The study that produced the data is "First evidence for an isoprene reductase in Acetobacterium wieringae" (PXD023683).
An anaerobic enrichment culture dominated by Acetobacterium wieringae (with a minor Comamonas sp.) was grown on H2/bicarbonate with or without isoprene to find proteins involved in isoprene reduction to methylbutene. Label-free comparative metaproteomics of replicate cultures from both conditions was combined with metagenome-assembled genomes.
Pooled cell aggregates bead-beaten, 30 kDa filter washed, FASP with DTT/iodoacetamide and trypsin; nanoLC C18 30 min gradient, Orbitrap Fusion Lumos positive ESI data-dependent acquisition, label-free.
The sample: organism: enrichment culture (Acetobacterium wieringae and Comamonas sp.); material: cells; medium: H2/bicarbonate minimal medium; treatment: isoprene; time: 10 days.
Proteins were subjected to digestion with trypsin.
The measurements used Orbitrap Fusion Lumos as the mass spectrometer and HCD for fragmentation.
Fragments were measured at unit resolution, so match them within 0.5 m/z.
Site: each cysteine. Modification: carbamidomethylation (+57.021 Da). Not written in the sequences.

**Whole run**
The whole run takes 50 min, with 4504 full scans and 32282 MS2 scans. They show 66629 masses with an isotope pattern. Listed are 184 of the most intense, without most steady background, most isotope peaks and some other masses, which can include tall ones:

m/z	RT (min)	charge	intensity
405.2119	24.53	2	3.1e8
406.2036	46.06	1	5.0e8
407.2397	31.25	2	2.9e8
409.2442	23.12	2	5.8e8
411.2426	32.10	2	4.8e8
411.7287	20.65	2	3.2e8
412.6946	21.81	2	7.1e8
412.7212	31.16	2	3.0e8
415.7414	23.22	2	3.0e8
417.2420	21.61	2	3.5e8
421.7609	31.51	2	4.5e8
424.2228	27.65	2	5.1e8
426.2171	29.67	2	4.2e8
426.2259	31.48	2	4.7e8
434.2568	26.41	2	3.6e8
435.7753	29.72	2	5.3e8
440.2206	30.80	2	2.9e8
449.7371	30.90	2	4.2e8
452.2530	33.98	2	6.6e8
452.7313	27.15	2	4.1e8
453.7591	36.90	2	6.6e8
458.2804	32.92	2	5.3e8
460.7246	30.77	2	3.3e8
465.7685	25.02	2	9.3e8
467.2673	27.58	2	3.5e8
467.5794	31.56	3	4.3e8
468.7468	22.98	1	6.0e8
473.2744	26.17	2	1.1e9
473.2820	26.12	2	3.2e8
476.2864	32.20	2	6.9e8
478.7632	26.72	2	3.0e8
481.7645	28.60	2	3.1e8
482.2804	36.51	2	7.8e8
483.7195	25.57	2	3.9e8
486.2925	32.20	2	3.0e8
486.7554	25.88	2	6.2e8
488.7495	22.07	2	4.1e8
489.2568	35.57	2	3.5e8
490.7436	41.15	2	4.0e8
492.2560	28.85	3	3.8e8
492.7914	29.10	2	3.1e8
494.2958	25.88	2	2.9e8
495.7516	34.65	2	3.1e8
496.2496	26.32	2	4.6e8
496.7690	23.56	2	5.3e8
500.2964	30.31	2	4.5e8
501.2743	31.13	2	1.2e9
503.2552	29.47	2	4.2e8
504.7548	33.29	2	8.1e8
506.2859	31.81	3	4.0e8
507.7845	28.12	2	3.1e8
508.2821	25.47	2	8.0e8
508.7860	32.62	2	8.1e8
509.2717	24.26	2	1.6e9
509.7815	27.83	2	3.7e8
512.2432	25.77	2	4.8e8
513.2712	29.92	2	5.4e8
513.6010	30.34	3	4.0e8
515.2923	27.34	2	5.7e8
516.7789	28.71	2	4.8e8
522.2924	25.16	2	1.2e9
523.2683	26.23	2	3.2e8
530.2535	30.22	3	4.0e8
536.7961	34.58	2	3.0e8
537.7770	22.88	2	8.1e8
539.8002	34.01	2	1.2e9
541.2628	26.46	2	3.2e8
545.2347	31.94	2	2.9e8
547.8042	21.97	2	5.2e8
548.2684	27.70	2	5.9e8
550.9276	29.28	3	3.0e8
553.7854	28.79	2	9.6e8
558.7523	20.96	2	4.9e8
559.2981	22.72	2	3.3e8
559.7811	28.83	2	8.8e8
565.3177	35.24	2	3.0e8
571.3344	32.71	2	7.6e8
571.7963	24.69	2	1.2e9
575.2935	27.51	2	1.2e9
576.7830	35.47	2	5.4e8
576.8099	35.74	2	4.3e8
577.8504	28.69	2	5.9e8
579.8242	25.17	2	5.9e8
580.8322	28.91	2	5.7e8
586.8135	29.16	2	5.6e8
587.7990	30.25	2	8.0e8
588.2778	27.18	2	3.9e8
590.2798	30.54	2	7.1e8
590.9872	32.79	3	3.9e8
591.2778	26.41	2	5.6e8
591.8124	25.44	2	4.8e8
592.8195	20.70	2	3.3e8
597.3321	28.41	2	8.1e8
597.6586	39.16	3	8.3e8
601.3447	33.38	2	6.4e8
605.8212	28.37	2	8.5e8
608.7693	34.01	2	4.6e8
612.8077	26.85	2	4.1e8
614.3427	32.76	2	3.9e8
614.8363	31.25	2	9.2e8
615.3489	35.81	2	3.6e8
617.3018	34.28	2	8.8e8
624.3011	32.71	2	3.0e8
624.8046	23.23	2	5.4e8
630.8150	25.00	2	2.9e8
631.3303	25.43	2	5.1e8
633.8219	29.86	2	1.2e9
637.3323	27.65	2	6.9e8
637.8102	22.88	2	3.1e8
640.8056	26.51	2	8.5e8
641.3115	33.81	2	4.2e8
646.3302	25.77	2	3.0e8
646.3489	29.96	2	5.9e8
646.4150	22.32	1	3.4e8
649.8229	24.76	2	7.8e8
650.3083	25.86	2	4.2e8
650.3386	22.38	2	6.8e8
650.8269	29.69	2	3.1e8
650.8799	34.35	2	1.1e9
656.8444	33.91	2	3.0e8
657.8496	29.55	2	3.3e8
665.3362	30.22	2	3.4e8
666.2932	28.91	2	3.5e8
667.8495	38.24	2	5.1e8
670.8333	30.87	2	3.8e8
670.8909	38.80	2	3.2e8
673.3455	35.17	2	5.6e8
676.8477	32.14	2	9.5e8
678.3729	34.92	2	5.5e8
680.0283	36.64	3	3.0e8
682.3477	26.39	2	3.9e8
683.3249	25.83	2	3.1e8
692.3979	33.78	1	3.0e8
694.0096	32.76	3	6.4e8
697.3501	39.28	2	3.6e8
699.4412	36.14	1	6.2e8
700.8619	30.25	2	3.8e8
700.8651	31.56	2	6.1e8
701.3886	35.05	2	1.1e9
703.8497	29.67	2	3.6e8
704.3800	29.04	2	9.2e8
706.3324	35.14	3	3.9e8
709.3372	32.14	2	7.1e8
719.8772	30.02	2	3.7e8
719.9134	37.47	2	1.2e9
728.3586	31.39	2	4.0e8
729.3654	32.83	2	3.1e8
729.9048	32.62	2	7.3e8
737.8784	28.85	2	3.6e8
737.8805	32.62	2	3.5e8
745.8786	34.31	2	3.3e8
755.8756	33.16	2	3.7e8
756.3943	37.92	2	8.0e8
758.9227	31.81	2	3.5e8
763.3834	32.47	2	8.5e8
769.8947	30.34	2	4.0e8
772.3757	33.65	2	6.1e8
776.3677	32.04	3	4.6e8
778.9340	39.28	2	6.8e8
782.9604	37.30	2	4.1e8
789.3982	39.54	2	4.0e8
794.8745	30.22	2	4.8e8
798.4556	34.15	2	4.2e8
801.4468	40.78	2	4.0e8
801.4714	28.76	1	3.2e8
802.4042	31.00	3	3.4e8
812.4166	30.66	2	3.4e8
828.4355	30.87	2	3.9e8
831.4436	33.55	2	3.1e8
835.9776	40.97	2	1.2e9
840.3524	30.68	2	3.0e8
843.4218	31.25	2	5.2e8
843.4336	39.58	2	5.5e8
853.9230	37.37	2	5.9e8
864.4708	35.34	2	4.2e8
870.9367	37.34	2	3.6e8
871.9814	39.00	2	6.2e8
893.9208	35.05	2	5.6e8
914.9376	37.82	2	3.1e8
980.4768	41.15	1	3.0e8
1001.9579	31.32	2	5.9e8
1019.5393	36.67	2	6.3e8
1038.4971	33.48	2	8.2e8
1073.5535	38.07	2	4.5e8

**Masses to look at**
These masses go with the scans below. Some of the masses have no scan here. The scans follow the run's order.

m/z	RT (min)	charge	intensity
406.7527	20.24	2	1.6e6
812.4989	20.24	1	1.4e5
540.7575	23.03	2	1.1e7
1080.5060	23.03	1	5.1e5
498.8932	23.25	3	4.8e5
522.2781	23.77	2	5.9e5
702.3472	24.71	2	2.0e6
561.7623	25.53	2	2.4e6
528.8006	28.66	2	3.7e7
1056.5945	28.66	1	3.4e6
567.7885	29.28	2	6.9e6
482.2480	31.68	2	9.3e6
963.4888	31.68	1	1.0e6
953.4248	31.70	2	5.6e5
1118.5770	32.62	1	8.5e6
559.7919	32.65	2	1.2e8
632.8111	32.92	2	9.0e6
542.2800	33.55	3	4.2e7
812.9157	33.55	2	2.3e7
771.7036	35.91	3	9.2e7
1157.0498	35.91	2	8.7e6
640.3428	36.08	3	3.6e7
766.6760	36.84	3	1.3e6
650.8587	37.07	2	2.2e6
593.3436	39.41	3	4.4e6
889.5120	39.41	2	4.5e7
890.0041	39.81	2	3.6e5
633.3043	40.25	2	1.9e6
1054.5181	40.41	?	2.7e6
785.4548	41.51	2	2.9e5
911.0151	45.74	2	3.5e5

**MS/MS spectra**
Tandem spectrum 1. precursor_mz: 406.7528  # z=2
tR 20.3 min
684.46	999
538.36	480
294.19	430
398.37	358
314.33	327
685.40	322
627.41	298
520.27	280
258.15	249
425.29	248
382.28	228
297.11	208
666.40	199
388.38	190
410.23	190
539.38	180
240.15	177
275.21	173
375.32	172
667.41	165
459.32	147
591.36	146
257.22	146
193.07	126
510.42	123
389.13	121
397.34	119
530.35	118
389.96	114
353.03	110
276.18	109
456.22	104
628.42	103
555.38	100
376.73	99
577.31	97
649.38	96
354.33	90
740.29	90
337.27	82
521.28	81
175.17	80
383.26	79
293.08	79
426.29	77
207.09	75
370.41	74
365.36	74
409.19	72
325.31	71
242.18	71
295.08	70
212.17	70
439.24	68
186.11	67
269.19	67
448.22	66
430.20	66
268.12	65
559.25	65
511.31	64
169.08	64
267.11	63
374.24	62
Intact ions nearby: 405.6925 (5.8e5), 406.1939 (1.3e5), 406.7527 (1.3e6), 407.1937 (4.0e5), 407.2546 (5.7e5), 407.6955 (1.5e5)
Putative peptide: KGPAAIQK
Match confidence: very high
Ions assigned:
* 169.08 = b2-NH3
* 186.11 = b2
* 257.22 = y2-H2O
* 258.15 = y2-NH3
* 275.21 = y2
* 314.33 = y6++
* 354.33 = b4
* 388.38 = y3
* 425.29 = b5
* 426.29 = b5 iso1
* 459.32 = y4
* 520.27 = b6-H2O
* 521.28 = b6-H2O iso1
* 530.35 = y5
* 538.36 = b6
* 539.38 = b6 iso1
* 627.41 = y6
* 628.42 = y6 iso1
* 649.38 = b7-NH3
* 666.40 = b7
* 684.46 = y7
* 685.40 = y7 iso1

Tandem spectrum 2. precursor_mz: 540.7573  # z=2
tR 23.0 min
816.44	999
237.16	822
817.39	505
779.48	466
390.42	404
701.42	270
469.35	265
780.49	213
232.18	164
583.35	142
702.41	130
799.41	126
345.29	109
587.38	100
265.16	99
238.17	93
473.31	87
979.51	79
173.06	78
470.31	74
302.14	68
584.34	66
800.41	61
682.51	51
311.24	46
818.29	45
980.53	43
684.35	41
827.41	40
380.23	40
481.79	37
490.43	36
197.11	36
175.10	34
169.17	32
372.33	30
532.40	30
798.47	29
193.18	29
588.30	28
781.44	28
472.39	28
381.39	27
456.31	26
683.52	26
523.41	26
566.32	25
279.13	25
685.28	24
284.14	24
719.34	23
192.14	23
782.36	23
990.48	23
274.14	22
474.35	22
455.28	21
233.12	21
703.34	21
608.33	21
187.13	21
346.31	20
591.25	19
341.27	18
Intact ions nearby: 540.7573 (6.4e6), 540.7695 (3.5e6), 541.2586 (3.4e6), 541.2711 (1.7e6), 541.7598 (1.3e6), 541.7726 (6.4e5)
Putative peptide: TYDNNQIGR
Match confidence: very high
Ions assigned:
* 175.10 = y1
* 232.18 = y2
* 237.16 = a2
* 265.16 = b2
* 345.29 = y3
* 380.23 = b3
* 455.28 = y4-H2O
* 456.31 = y4-NH3
* 473.31 = y4
* 474.35 = y4 iso1
* 587.38 = y5
* 588.30 = y5 iso1
* 591.25 = b5-NH3
* 608.33 = b5
* 684.35 = y6-NH3
* 685.28 = y6-NH3 iso1
* 701.42 = y6
* 702.41 = y6 iso1
* 719.34 = b6-NH3
* 798.47 = y7-H2O
* 799.41 = y7-NH3
* 800.41 = y7-NH3 iso1
* 816.44 = y7
* 817.39 = y7 iso1
* 979.51 = y8
* 980.53 = y8 iso1

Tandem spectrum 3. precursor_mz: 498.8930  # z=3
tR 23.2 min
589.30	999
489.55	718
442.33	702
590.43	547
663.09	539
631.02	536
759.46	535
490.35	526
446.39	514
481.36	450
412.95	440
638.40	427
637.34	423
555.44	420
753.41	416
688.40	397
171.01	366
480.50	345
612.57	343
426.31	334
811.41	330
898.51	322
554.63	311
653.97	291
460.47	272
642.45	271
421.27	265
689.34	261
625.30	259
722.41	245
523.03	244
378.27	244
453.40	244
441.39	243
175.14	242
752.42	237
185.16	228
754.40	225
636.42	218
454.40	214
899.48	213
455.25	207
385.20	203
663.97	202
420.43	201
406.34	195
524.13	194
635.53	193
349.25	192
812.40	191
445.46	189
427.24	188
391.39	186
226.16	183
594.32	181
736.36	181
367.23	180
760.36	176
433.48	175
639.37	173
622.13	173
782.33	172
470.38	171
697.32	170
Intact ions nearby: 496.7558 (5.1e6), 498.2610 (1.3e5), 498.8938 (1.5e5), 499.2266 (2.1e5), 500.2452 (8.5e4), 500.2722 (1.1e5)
Putative peptide: AVTDSDM[Oxidation]AVYHNR
Match confidence: very high
Ions assigned:
* 171.01 = b2
* 175.14 = y1
* 426.31 = y3
* 442.33 = y11+++
* 554.63 = y9++
* 589.30 = y4 or b6
* 612.57 = y10++
* 663.09 = y11++
* 688.40 = y5
* 736.36 = b7
* 759.46 = y6
* 760.36 = y6 iso1

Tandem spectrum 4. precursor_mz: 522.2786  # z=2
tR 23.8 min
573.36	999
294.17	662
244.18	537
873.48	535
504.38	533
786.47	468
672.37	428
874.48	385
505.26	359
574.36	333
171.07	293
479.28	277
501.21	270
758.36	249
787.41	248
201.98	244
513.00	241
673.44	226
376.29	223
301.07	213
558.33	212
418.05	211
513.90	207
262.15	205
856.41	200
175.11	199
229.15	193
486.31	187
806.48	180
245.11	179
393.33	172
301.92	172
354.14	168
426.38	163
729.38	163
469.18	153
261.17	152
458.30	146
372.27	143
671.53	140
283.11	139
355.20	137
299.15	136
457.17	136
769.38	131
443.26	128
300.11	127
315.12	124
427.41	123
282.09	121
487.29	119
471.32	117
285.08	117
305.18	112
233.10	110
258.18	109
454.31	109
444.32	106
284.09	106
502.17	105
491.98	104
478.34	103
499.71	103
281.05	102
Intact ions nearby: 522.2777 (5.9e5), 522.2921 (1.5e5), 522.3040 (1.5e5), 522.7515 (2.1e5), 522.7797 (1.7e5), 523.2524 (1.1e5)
Putative peptide: GLSNVSNGAPK
Match confidence: very high
Ions assigned:
* 171.07 = b2
* 244.18 = y2
* 258.18 = b3
* 315.12 = y3
* 372.27 = y4 or b4
* 454.31 = b5-NH3
* 471.32 = b5
* 486.31 = y5
* 558.33 = b6
* 573.36 = y6
* 574.36 = y6 iso1
* 672.37 = y7
* 673.44 = y7 iso1
* 729.38 = b8
* 769.38 = y8-NH3
* 786.47 = y8
* 787.41 = y8 iso1
* 856.41 = y9-NH3
* 873.48 = y9
* 874.48 = y9 iso1

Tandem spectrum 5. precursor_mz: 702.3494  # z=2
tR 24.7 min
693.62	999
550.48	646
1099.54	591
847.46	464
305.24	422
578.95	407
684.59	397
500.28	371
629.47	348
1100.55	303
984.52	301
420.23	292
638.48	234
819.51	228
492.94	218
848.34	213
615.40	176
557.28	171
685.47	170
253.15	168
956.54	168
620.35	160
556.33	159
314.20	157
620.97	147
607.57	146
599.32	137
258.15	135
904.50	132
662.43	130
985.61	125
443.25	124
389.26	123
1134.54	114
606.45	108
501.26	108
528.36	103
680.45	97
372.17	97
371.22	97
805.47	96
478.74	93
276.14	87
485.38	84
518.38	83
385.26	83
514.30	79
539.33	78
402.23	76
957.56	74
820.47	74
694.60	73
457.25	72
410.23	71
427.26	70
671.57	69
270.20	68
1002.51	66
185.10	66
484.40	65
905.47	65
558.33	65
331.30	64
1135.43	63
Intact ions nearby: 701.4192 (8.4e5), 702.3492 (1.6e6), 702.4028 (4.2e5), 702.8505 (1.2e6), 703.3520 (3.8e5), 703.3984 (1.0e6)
Putative peptide: LRDDVTFHDGTK
Match confidence: very high
Ions assigned:
* 253.15 = b2-NH3
* 270.20 = b2
* 305.24 = y3
* 385.26 = b3
* 402.23 = y4-H2O
* 420.23 = y4
* 492.94 = b8++
* 500.28 = b4
* 501.26 = b4 iso1
* 539.33 = y5-H2O
* 550.48 = b9++
* 557.28 = y5
* 558.33 = y5 iso1
* 578.95 = b10++
* 599.32 = b5
* 629.47 = b11++
* 693.62 = parent-H2O++
* 805.47 = y7
* 819.51 = a7
* 847.46 = b7
* 848.34 = b7 iso1
* 904.50 = y8
* 905.47 = y8 iso1
* 956.54 = a8
* 984.52 = b8
* 985.61 = b8 iso1
* 1002.51 = y9-NH3
* 1099.54 = b9
* 1100.55 = b9 iso1
* 1134.54 = y10
* 1135.43 = y10 iso1

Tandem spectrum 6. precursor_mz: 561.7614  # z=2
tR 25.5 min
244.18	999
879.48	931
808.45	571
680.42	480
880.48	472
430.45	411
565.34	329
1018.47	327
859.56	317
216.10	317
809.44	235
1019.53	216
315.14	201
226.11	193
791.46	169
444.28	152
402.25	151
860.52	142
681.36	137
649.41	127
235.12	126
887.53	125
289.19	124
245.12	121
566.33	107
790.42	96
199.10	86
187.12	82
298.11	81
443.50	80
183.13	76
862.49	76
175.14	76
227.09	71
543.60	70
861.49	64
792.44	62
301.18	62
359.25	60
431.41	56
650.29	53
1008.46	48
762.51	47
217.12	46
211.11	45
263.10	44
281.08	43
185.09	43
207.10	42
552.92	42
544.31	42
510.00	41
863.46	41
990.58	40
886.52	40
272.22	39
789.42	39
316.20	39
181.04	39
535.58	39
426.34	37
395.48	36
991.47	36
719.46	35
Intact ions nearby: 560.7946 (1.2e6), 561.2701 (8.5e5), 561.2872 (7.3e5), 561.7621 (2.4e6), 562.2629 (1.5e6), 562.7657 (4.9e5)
Putative peptide: NEAQDYINR
Match confidence: very high
Ions assigned:
* 175.14 = y1
* 216.10 = a2
* 226.11 = b2-H2O
* 244.18 = b2
* 272.22 = y2-NH3
* 289.19 = y2
* 298.11 = b3-NH3
* 315.14 = b3
* 402.25 = y3
* 426.34 = b4-NH3
* 552.92 = parent-H2O++
* 565.34 = y4
* 566.33 = y4 iso1
* 680.42 = y5
* 681.36 = y5 iso1
* 790.42 = y6-H2O
* 791.46 = y6-NH3
* 792.44 = y6-NH3 iso1
* 808.45 = y6
* 809.44 = y6 iso1
* 862.49 = y7-NH3
* 863.46 = y7-NH3 iso1
* 879.48 = y7
* 880.48 = y7 iso1
* 990.58 = y8-H2O
* 1008.46 = y8

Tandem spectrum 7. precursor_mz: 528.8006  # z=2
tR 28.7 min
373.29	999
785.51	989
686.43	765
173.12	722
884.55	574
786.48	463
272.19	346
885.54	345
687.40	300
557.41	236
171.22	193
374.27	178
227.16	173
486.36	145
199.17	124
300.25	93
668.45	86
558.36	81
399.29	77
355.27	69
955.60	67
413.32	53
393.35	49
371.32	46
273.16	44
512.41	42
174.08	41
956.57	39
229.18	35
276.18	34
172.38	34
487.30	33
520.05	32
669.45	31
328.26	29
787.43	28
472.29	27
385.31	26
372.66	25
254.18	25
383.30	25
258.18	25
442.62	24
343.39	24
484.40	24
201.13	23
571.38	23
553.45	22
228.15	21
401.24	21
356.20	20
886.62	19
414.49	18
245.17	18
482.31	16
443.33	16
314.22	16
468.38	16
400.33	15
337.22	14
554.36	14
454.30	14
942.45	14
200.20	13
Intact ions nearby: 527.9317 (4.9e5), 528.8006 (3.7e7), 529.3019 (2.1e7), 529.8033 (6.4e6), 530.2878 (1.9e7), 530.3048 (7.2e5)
Putative peptide: TAVVEALPEK
Match confidence: very high
Ions assigned:
* 173.12 = b2
* 254.18 = b3-H2O
* 258.18 = y2-H2O
* 272.19 = b3
* 276.18 = y2
* 343.39 = a4
* 355.27 = y3-H2O
* 371.32 = b4
* 373.29 = y3
* 374.27 = y3 iso1
* 393.35 = y7++
* 472.29 = a5
* 482.31 = b5-H2O
* 486.36 = y4
* 487.30 = y4 iso1
* 553.45 = b6-H2O
* 557.41 = y5
* 558.36 = y5 iso1
* 571.38 = b6
* 668.45 = y6-H2O
* 686.43 = y6
* 687.40 = y6 iso1
* 785.51 = y7
* 786.48 = y7 iso1
* 884.55 = y8
* 885.54 = y8 iso1
* 955.60 = y9
* 956.57 = y9 iso1

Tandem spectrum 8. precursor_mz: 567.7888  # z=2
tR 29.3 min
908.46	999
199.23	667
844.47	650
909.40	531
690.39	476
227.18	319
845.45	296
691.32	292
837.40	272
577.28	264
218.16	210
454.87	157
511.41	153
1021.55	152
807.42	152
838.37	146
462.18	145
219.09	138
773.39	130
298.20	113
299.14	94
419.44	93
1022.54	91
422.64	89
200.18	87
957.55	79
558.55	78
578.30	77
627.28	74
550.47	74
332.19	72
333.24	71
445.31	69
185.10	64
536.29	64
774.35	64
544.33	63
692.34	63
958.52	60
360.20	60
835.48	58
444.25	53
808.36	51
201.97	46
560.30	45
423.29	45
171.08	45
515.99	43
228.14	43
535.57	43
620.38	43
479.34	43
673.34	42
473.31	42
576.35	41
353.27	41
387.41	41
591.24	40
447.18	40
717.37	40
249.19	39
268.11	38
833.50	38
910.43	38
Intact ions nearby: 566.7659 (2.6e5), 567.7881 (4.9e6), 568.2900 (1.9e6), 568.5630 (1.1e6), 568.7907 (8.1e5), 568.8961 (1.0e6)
Putative peptide: LLAM[Oxidation]IDEDAK
Match confidence: very high
Ions assigned:
* 199.23 = a2
* 218.16 = y2
* 227.18 = b2
* 298.20 = b3
* 333.24 = y3
* 419.44 = y7++
* 444.25 = y4-H2O
* 445.31 = b4
* 454.87 = y8++
* 462.18 = y4
* 511.41 = y9++
* 560.30 = y5-NH3
* 577.28 = y5
* 578.30 = y5 iso1
* 690.39 = y6
* 837.40 = y7
* 838.37 = y7 iso1
* 908.46 = y8
* 909.40 = y8 iso1
* 1021.55 = y9
* 1022.54 = y9 iso1

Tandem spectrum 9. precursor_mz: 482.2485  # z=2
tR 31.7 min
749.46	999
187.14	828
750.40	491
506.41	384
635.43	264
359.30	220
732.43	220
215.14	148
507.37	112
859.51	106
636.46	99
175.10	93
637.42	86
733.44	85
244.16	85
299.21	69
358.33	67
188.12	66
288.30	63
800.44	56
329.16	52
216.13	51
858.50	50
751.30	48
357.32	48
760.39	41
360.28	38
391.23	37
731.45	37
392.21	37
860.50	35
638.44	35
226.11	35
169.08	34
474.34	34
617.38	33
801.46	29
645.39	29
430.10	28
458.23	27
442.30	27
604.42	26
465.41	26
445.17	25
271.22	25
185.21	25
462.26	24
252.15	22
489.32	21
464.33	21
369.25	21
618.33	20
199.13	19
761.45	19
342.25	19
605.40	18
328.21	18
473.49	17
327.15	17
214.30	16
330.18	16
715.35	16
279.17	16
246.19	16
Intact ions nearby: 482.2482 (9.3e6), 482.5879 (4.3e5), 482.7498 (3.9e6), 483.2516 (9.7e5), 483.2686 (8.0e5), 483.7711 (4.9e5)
Putative peptide: DVNEFALR
Match confidence: very high
Ions assigned:
* 175.10 = y1
* 187.14 = a2
* 215.14 = b2
* 271.22 = y2-NH3
* 288.30 = y2
* 329.16 = b3
* 359.30 = y3
* 360.28 = y3 iso1
* 458.23 = b4
* 489.32 = y4-NH3
* 506.41 = y4
* 507.37 = y4 iso1
* 617.38 = y5-H2O
* 635.43 = y5
* 636.46 = y5 iso1
* 731.45 = y6-H2O
* 732.43 = y6-NH3
* 733.44 = y6-NH3 iso1
* 749.46 = y6
* 750.40 = y6 iso1

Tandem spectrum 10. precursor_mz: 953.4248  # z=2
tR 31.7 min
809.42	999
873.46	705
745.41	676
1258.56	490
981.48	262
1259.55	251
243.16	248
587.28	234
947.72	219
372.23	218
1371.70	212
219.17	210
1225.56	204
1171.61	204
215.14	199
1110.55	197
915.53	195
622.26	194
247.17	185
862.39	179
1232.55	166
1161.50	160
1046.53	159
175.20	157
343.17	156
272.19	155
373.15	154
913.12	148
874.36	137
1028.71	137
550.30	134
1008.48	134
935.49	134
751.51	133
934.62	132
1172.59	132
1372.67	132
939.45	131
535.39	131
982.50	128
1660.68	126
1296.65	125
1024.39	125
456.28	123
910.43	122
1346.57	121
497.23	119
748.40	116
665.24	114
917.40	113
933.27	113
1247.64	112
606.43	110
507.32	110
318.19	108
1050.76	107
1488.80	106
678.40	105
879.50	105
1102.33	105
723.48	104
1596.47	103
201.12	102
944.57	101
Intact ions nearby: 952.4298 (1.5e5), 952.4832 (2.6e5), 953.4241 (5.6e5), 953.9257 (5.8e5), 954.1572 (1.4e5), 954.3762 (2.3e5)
Putative peptide: LEEYLSYEQESQEMK
Match confidence: very high
Ions assigned:
* 215.14 = a2
* 243.16 = b2
* 372.23 = b3
* 507.32 = a4
* 535.39 = y4 or b4
* 622.26 = y5
* 751.51 = y6
* 862.39 = y7-NH3
* 879.50 = y7
* 944.57 = parent-H2O++
* 1008.48 = y8
* 1171.61 = y9
* 1172.59 = y9 iso1
* 1258.56 = y10
* 1259.55 = y10 iso1
* 1371.70 = y11
* 1372.67 = y11 iso1

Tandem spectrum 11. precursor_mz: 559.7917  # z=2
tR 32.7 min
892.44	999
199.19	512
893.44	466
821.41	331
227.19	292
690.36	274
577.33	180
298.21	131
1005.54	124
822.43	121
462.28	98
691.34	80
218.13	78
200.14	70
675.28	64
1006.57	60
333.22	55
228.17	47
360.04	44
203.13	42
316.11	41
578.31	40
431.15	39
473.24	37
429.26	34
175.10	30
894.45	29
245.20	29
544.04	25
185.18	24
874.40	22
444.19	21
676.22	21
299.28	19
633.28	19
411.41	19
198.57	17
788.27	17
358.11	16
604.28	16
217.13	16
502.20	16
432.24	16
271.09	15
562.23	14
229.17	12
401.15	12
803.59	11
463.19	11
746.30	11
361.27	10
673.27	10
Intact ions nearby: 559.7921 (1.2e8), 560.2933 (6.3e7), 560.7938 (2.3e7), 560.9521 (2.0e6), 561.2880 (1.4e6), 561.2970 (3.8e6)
Against scan 8, this peptide measures about 15.99 Da lighter. Shared peaks include scan 8's b2, b3, y2, y3, y4, y5 and y6. Moved by the same mass: that scan's b4 to 429.26, y7 to 821.41, y8 to 892.44, y9 to 1005.54.
Putative peptide: LLAMIDEDAK
Match confidence: very high
Ions assigned:
* 199.19 = a2
* 218.13 = y2
* 227.19 = b2
* 298.21 = b3
* 316.11 = y3-NH3
* 333.22 = y3
* 429.26 = b4
* 444.19 = y4-H2O
* 462.28 = y4
* 463.19 = y4 iso1
* 577.33 = y5
* 578.31 = y5 iso1
* 690.36 = y6
* 691.34 = y6 iso1
* 821.41 = y7
* 822.43 = y7 iso1
* 874.40 = y8-H2O
* 892.44 = y8
* 893.44 = y8 iso1
* 1005.54 = y9
* 1006.57 = y9 iso1

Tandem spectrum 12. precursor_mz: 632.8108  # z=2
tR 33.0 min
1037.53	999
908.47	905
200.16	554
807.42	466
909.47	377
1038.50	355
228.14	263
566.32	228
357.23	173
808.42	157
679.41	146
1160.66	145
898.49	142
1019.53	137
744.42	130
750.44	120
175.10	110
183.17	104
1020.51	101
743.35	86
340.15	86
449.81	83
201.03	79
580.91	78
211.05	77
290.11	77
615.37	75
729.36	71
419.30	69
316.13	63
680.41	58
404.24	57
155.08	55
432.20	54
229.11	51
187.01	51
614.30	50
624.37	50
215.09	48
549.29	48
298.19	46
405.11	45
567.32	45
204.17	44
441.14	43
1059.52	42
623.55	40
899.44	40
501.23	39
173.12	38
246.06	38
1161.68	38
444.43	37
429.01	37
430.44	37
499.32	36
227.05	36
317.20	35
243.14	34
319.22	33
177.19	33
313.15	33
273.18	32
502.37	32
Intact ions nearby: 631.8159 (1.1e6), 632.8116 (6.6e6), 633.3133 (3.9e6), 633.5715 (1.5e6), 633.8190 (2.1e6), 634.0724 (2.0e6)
Putative peptide: NLETGAIFEDR
Match confidence: very high
Ions assigned:
* 175.10 = y1
* 200.16 = a2
* 211.05 = b2-NH3
* 228.14 = b2
* 273.18 = y2-NH3
* 290.11 = y2
* 340.15 = b3-NH3
* 357.23 = b3
* 404.24 = y7++
* 419.30 = y3
* 441.14 = b4-NH3
* 549.29 = y4-NH3
* 566.32 = y4
* 567.32 = y4 iso1
* 679.41 = y5
* 680.41 = y5 iso1
* 750.44 = y6
* 807.42 = y7
* 808.42 = y7 iso1
* 908.47 = y8
* 909.47 = y8 iso1
* 1019.53 = y9-H2O
* 1037.53 = y9
* 1038.50 = y9 iso1

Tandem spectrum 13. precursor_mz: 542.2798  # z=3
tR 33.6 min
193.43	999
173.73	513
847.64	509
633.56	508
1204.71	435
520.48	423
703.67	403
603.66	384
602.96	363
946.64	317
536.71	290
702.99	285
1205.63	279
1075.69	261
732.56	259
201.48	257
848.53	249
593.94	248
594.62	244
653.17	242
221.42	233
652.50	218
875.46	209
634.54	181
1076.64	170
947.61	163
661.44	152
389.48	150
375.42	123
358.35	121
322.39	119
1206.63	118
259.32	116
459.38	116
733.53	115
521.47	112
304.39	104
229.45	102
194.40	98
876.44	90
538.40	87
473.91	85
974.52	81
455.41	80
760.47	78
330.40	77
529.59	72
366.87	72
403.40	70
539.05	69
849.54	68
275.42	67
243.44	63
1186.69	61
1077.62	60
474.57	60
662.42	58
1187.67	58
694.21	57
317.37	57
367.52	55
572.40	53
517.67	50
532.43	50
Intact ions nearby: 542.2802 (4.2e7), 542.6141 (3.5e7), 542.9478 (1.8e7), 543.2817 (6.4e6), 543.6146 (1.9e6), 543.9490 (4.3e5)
Putative peptide: GYTVEEVDVLMNKK
Match confidence: very high
Ions assigned:
* 275.42 = y2
* 317.37 = y5++
* 322.39 = b3
* 366.87 = y6++
* 389.48 = y3
* 403.40 = b4-H2O
* 473.91 = y8++
* 520.48 = y4
* 521.47 = y4 iso1
* 529.59 = y9-H2O++
* 532.43 = b5-H2O
* 536.71 = parent-H2O+++
* 538.40 = y9++
* 593.94 = y10-H2O++
* 602.96 = y10++
* 633.56 = y5
* 634.54 = y5 iso1
* 652.50 = y11++
* 661.44 = b6-H2O
* 662.42 = b6-H2O iso1
* 694.21 = y12-H2O++
* 702.99 = y12++
* 732.56 = y6
* 733.53 = y6 iso1
* 760.47 = b7-H2O
* 847.64 = y7
* 848.53 = y7 iso1
* 875.46 = b8-H2O
* 876.44 = b8-H2O iso1
* 946.64 = y8
* 947.61 = y8 iso1
* 1075.69 = y9
* 1076.64 = y9 iso1
* 1186.69 = y10-H2O
* 1187.67 = y10-H2O iso1
* 1204.71 = y10
* 1205.63 = y10 iso1

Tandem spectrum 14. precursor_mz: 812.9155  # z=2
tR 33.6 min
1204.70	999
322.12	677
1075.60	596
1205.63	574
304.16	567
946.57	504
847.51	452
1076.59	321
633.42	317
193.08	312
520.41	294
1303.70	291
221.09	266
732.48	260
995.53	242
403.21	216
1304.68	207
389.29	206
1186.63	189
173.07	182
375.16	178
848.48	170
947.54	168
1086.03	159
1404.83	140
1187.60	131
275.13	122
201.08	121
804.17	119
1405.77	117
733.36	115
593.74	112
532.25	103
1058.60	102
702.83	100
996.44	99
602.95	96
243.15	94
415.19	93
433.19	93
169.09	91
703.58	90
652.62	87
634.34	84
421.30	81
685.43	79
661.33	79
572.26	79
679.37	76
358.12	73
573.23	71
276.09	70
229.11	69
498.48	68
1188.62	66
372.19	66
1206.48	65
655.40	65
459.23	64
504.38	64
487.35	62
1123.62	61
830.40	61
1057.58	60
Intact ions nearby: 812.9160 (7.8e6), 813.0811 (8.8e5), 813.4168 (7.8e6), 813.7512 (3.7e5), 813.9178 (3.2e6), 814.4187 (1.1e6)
Same neutral mass as scan 13, at another charge and at about the same time. Shared peaks include that scan's y6, y7, y8, y9, y10, y10++, y11++ and y12++.
Putative peptide: GYTVEEVDVLMNKK
Match confidence: very high
Ions assigned:
* 193.08 = a2
* 221.09 = b2
* 275.13 = y2
* 304.16 = b3-H2O
* 322.12 = b3
* 372.19 = y3-NH3
* 389.29 = y3
* 403.21 = b4-H2O
* 421.30 = b4
* 520.41 = y4
* 532.25 = b5-H2O
* 602.95 = y10++
* 633.42 = y5
* 634.34 = y5 iso1
* 652.62 = y11++
* 661.33 = b6-H2O
* 679.37 = b6
* 702.83 = y12++
* 732.48 = y6
* 733.36 = y6 iso1
* 804.17 = parent-H2O++
* 830.40 = y7-NH3
* 847.51 = y7
* 848.48 = y7 iso1
* 946.57 = y8
* 947.54 = y8 iso1
* 1057.58 = y9-H2O
* 1058.60 = y9-NH3
* 1075.60 = y9
* 1076.59 = y9 iso1
* 1186.63 = y10-H2O
* 1204.70 = y10
* 1205.63 = y10 iso1
* 1303.70 = y11
* 1304.68 = y11 iso1
* 1404.83 = y12
* 1405.77 = y12 iso1

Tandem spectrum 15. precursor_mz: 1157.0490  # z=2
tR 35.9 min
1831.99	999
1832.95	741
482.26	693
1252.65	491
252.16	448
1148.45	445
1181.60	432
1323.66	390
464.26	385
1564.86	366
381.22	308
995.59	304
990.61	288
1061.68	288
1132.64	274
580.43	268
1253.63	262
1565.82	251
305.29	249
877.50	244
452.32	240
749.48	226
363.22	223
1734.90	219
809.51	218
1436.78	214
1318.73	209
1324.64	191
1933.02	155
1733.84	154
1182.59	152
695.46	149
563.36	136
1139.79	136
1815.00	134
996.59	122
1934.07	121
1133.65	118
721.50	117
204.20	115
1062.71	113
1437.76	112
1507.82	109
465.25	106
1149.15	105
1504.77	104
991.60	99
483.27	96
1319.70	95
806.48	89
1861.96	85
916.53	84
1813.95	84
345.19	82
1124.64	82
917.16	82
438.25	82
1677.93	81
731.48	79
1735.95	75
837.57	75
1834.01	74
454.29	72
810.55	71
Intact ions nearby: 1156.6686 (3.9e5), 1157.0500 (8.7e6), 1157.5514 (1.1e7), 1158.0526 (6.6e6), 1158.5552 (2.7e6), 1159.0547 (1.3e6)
Putative peptide: HNETPGLGALAAGEWNDQFTGK
Match confidence: very high
Ions assigned:
* 204.20 = y2
* 252.16 = b2
* 305.29 = y3
* 363.22 = b3-H2O
* 381.22 = b3
* 452.32 = y4
* 454.29 = a4
* 464.26 = b4-H2O
* 482.26 = b4
* 483.27 = b4 iso1
* 563.36 = y5-NH3
* 580.43 = y5
* 695.46 = y6
* 721.50 = a7
* 731.48 = b7-H2O
* 749.48 = b7
* 806.48 = b8
* 809.51 = y7
* 810.55 = y7 iso1
* 877.50 = b9
* 916.53 = y18++
* 990.61 = b10
* 991.60 = b10 iso1
* 995.59 = y8
* 996.59 = y8 iso1
* 1061.68 = b11
* 1062.71 = b11 iso1
* 1124.64 = y9
* 1132.64 = b12
* 1133.65 = b12 iso1
* 1148.45 = parent-H2O++
* 1181.60 = y10
* 1182.59 = y10 iso1
* 1252.65 = y11
* 1253.63 = y11 iso1
* 1318.73 = b14
* 1319.70 = b14 iso1
* 1323.66 = y12
* 1324.64 = y12 iso1
* 1436.78 = y13
* 1437.76 = y13 iso1
* 1504.77 = b15
* 1507.82 = y14
* 1564.86 = y15
* 1565.82 = y15 iso1
* 1677.93 = y16
* 1733.84 = b17
* 1734.90 = y17
* 1735.95 = y17 iso1
* 1813.95 = y18-H2O
* 1815.00 = y18-NH3
* 1831.99 = y18
* 1832.95 = y18 iso1
* 1861.96 = b18
* 1933.02 = y19
* 1934.07 = y19 iso1

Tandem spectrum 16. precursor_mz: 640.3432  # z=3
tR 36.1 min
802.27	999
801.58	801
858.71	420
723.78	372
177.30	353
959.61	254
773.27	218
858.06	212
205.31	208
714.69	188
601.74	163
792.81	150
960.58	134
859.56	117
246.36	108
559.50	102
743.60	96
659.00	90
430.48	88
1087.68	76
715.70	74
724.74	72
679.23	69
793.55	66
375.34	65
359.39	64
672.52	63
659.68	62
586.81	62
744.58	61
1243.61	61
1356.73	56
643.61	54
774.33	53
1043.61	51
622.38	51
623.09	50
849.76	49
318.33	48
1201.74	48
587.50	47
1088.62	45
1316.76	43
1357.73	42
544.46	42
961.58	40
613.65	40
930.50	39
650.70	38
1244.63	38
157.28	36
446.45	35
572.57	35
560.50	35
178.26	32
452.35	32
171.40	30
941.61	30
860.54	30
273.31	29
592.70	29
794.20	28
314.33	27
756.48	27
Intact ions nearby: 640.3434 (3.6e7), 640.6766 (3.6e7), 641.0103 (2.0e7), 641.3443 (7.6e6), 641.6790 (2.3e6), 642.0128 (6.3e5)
Putative peptide: GFIGVEDNKTDAIEALVK
Match confidence: very high
Ions assigned:
* 177.30 = a2
* 205.31 = b2
* 246.36 = y2
* 318.33 = b3
* 359.39 = y3
* 375.34 = b4
* 430.48 = y4
* 544.46 = y10++
* 559.50 = y5
* 560.50 = y5 iso1
* 601.74 = y11++
* 659.00 = y12++
* 672.52 = y6
* 714.69 = y13-H2O++
* 723.78 = y13++
* 743.60 = y7
* 773.27 = y14++
* 792.81 = y15-H2O++
* 801.58 = y15++
* 858.06 = y16++
* 858.71 = y8
* 859.56 = y8 iso1
* 941.61 = y9-H2O
* 959.61 = y9
* 1043.61 = b10-H2O
* 1087.68 = y10
* 1088.62 = y10 iso1
* 1201.74 = y11
* 1316.76 = y12

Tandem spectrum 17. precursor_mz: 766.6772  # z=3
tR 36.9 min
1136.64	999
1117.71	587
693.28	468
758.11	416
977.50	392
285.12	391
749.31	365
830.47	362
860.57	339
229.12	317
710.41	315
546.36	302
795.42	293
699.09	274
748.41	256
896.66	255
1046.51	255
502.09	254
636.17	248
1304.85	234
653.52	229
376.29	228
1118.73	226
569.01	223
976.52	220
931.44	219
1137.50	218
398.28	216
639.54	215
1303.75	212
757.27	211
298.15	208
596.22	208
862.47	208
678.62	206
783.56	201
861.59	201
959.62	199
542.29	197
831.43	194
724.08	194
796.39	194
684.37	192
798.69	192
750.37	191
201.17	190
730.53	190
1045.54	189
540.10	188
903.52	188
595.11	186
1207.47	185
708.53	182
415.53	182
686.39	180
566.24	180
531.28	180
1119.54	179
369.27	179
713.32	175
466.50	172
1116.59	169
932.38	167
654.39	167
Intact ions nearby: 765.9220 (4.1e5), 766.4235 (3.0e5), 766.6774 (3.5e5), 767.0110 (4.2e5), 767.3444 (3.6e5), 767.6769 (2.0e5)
Putative peptide: MDEMDKEIVEFTHFNEAGR
Match confidence: very high
Ions assigned:
* 229.12 = b2-H2O
* 285.12 = y3-H2O
* 376.29 = b3
* 466.50 = y8++
* 540.10 = y9++
* 546.36 = y5
* 684.37 = b11++
* 693.28 = y6
* 710.41 = y12++
* 830.47 = y7
* 831.43 = y7 iso1
* 896.66 = y15++
* 931.44 = y8
* 932.38 = y8 iso1
* 1207.47 = y10

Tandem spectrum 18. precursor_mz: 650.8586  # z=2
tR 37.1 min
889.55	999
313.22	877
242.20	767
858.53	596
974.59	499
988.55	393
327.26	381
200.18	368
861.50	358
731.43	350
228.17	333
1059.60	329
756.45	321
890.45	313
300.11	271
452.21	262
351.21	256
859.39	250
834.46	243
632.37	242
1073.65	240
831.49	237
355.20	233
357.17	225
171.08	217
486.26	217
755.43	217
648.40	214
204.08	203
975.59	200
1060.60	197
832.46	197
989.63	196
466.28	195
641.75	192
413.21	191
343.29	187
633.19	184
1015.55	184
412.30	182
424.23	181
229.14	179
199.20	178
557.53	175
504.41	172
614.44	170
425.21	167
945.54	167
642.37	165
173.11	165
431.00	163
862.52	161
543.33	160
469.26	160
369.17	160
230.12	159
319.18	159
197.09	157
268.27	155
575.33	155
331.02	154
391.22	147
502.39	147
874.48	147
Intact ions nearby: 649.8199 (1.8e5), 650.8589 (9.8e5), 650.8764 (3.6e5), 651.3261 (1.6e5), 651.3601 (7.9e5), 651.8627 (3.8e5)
Putative peptide: [Carbamyl]-VVAVGTGEIIDGK
Match confidence: high
Ions assigned:
* 204.08 = y2
* 242.20 = b2
* 313.22 = b3
* 319.18 = y3
* 412.30 = b4
* 469.26 = b5
* 641.75 = parent-H2O++
* 731.43 = y7
* 756.45 = b8
* 832.46 = y8
* 889.55 = y9
* 890.45 = y9 iso1
* 988.55 = y10
* 989.63 = y10 iso1
* 1059.60 = y11
* 1060.60 = y11 iso1

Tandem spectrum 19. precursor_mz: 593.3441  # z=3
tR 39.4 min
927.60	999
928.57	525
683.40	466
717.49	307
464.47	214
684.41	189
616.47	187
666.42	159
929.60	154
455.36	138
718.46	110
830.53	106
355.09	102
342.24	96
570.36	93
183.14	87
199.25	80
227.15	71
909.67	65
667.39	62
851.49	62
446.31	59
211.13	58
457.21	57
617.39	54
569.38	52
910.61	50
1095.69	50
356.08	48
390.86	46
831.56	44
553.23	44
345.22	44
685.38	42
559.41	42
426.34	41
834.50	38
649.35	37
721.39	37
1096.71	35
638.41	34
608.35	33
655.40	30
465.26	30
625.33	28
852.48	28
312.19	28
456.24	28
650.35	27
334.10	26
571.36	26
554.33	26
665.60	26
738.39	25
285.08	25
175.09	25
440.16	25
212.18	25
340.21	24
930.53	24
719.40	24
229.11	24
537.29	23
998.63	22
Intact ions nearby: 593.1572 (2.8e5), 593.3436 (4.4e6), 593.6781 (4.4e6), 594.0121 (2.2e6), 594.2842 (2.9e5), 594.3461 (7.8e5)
Putative peptide: ILLDNNPAPLTGLTGLR
Match confidence: very high
Ions assigned:
* 175.09 = y1
* 199.25 = a2
* 227.15 = b2
* 340.21 = b3
* 342.24 = b6++
* 345.22 = y3
* 426.34 = b8++
* 446.31 = y4
* 455.36 = b4
* 456.24 = b4 iso1
* 464.47 = y9++
* 559.41 = y5
* 569.38 = b5
* 616.47 = y6
* 617.39 = y6 iso1
* 666.42 = b6-NH3
* 667.39 = b6-NH3 iso1
* 683.40 = b6
* 684.41 = b6 iso1
* 717.49 = y7
* 718.46 = y7 iso1
* 830.53 = y8
* 831.56 = y8 iso1
* 834.50 = b8-NH3
* 851.49 = b8
* 852.48 = b8 iso1
* 927.60 = y9
* 928.57 = y9 iso1
* 998.63 = y10
* 1095.69 = y11
* 1096.71 = y11 iso1

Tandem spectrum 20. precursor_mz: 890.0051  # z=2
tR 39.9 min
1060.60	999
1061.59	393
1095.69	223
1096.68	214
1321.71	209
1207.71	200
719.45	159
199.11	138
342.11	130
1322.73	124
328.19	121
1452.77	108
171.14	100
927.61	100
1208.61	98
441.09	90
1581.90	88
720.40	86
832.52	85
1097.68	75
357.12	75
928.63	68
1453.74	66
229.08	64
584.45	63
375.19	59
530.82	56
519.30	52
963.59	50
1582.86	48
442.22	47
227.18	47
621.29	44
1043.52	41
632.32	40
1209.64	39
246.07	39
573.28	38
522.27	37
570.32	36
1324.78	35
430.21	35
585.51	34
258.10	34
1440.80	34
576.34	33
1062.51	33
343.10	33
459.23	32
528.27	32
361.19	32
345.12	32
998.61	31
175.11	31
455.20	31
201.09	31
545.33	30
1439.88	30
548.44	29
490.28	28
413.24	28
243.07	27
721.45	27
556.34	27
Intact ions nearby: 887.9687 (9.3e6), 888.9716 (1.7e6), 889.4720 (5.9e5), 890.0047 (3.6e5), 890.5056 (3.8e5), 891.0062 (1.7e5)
Against scan 19, this peptide measures about 0.99 Da heavier. Recurring here: that scan's b2, b4, y1, y3, y9, y10 and y11.
Putative peptide: ILLDN[Deamidated]NPAPLTGLTGLR
Match confidence: high
Ions assigned:
* 175.11 = y1
* 199.11 = a2
* 227.18 = b2
* 328.19 = y3-NH3
* 345.12 = y3
* 455.20 = b4
* 548.44 = y11++
* 570.32 = b5
* 927.61 = y9
* 928.63 = y9 iso1
* 998.61 = y10
* 1095.69 = y11
* 1324.78 = y13
* 1439.88 = y14

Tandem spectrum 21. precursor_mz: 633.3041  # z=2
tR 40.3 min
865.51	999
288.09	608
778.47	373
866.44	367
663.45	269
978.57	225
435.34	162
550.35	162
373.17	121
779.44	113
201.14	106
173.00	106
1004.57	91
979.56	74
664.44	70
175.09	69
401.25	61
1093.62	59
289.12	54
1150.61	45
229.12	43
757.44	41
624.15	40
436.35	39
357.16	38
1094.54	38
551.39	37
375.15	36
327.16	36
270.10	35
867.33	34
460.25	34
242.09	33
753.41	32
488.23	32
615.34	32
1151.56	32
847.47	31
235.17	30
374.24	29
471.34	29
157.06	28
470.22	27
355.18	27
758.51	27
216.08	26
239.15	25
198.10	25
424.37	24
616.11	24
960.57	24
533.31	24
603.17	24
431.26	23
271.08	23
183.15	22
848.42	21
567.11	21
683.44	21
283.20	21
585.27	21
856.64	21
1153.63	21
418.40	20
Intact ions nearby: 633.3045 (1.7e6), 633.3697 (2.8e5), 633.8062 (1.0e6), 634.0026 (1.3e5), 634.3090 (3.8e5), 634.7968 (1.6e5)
Putative peptide: N[Deamidated]GDLSDLDFLR
Match confidence: very high
Ions assigned:
* 173.00 = b2
* 175.09 = y1
* 270.10 = b3-H2O
* 288.09 = b3
* 373.17 = a4
* 401.25 = b4
* 435.34 = y3
* 436.35 = y3 iso1
* 460.25 = a5
* 470.22 = b5-H2O
* 488.23 = b5
* 533.31 = y4-NH3
* 550.35 = y4
* 551.39 = y4 iso1
* 585.27 = b6-H2O
* 663.45 = y5
* 664.44 = y5 iso1
* 778.47 = y6
* 779.44 = y6 iso1
* 847.47 = y7-H2O
* 865.51 = y7
* 866.44 = y7 iso1
* 978.57 = y8
* 979.56 = y8 iso1
* 1093.62 = y9
* 1094.54 = y9 iso1
* 1150.61 = y10
* 1151.56 = y10 iso1

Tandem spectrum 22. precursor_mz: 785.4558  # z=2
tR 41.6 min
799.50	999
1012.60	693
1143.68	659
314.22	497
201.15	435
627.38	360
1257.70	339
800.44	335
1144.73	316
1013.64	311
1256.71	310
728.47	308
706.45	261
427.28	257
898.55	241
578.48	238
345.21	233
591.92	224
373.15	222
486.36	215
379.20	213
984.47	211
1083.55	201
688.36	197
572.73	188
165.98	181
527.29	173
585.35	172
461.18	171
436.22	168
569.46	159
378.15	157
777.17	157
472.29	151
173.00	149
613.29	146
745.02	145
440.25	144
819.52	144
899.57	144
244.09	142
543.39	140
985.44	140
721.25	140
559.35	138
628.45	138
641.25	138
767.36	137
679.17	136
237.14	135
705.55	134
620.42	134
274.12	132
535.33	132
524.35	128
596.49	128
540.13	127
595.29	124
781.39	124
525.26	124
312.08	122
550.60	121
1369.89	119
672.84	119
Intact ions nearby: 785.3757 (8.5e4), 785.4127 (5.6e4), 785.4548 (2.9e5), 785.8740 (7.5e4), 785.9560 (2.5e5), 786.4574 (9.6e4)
Putative peptide: SILLMNVATPLIER
Match confidence: very high
Ions assigned:
* 201.15 = b2
* 314.22 = b3
* 427.28 = b4
* 627.38 = y5
* 628.45 = y5 iso1
* 728.47 = y6
* 799.50 = y7
* 800.44 = y7 iso1
* 898.55 = y8
* 899.57 = y8 iso1
* 1012.60 = y9
* 1013.64 = y9 iso1
* 1143.68 = y10
* 1144.73 = y10 iso1
* 1256.71 = y11
* 1369.89 = y12

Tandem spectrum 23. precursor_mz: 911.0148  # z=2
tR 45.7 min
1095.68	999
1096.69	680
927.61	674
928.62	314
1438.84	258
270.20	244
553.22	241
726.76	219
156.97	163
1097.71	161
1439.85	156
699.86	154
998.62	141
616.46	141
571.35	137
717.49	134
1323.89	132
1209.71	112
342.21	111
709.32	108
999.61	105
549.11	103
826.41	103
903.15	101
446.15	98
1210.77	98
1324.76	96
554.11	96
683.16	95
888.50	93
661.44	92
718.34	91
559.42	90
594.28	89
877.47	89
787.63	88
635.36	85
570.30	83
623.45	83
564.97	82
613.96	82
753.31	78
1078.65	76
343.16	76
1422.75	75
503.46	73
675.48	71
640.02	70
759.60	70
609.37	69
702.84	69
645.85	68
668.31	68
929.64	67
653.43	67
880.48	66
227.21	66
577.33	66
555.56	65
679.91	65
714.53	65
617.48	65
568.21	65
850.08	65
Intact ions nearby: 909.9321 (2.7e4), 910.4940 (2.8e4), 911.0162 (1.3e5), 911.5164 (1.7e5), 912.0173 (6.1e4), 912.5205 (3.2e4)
Relative to scan 19, the neutral mass is about 43.00 Da heavier. Recurring here: that scan's y5, y6, y7, y9, y10 and y11. Moved by the same mass: that scan's b2 to 270.20.
Putative peptide: [Carbamyl]-ILLDNNPAPLTGLTGLR
Match confidence: high
Ions assigned:
* 270.20 = b2
* 559.42 = y5
* 594.28 = b5-H2O
* 616.46 = y6
* 617.48 = y6 iso1
* 653.43 = y13-H2O++
* 709.32 = b6-NH3
* 717.49 = y7
* 877.47 = b8-NH3
* 927.61 = y9
* 928.62 = y9 iso1
* 998.62 = y10
* 999.61 = y10 iso1
* 1078.65 = y11-NH3
* 1095.68 = y11
* 1096.69 = y11 iso1
* 1209.71 = y12
* 1210.77 = y12 iso1
* 1323.89 = y13
* 1324.76 = y13 iso1
* 1438.84 = y14
* 1439.85 = y14 iso1

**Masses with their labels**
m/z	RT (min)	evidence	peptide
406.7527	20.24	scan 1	KGPAAIQK
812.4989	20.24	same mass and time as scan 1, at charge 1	KGPAAIQK
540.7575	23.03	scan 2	TYDNNQIGR
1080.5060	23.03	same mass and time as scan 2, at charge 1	TYDNNQIGR
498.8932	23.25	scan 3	AVTDSDM[Oxidation]AVYHNR
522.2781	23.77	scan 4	GLSNVSNGAPK
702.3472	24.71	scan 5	LRDDVTFHDGTK
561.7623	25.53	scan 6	NEAQDYINR
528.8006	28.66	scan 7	TAVVEALPEK
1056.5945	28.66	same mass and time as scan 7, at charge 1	TAVVEALPEK
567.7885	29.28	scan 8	LLAM[Oxidation]IDEDAK
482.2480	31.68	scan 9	DVNEFALR
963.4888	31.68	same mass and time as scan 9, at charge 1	DVNEFALR
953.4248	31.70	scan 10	LEEYLSYEQESQEMK
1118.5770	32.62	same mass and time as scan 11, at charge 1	LLAMIDEDAK
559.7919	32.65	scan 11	LLAMIDEDAK
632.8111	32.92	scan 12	NLETGAIFEDR
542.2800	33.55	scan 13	GYTVEEVDVLMNKK
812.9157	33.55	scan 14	GYTVEEVDVLMNKK
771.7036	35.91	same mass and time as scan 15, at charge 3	HNETPGLGALAAGEWNDQFTGK
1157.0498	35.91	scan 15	HNETPGLGALAAGEWNDQFTGK
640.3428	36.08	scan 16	GFIGVEDNKTDAIEALVK
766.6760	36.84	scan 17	MDEMDKEIVEFTHFNEAGR
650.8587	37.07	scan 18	[Carbamyl]-VVAVGTGEIIDGK
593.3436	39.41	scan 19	ILLDNNPAPLTGLTGLR
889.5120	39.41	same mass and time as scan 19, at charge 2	ILLDNNPAPLTGLTGLR
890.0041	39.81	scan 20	ILLDN[Deamidated]NPAPLTGLTGLR
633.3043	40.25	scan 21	N[Deamidated]GDLSDLDFLR
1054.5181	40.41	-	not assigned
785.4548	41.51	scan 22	SILLMNVATPLIER
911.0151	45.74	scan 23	[Carbamyl]-ILLDNNPAPLTGLTGLR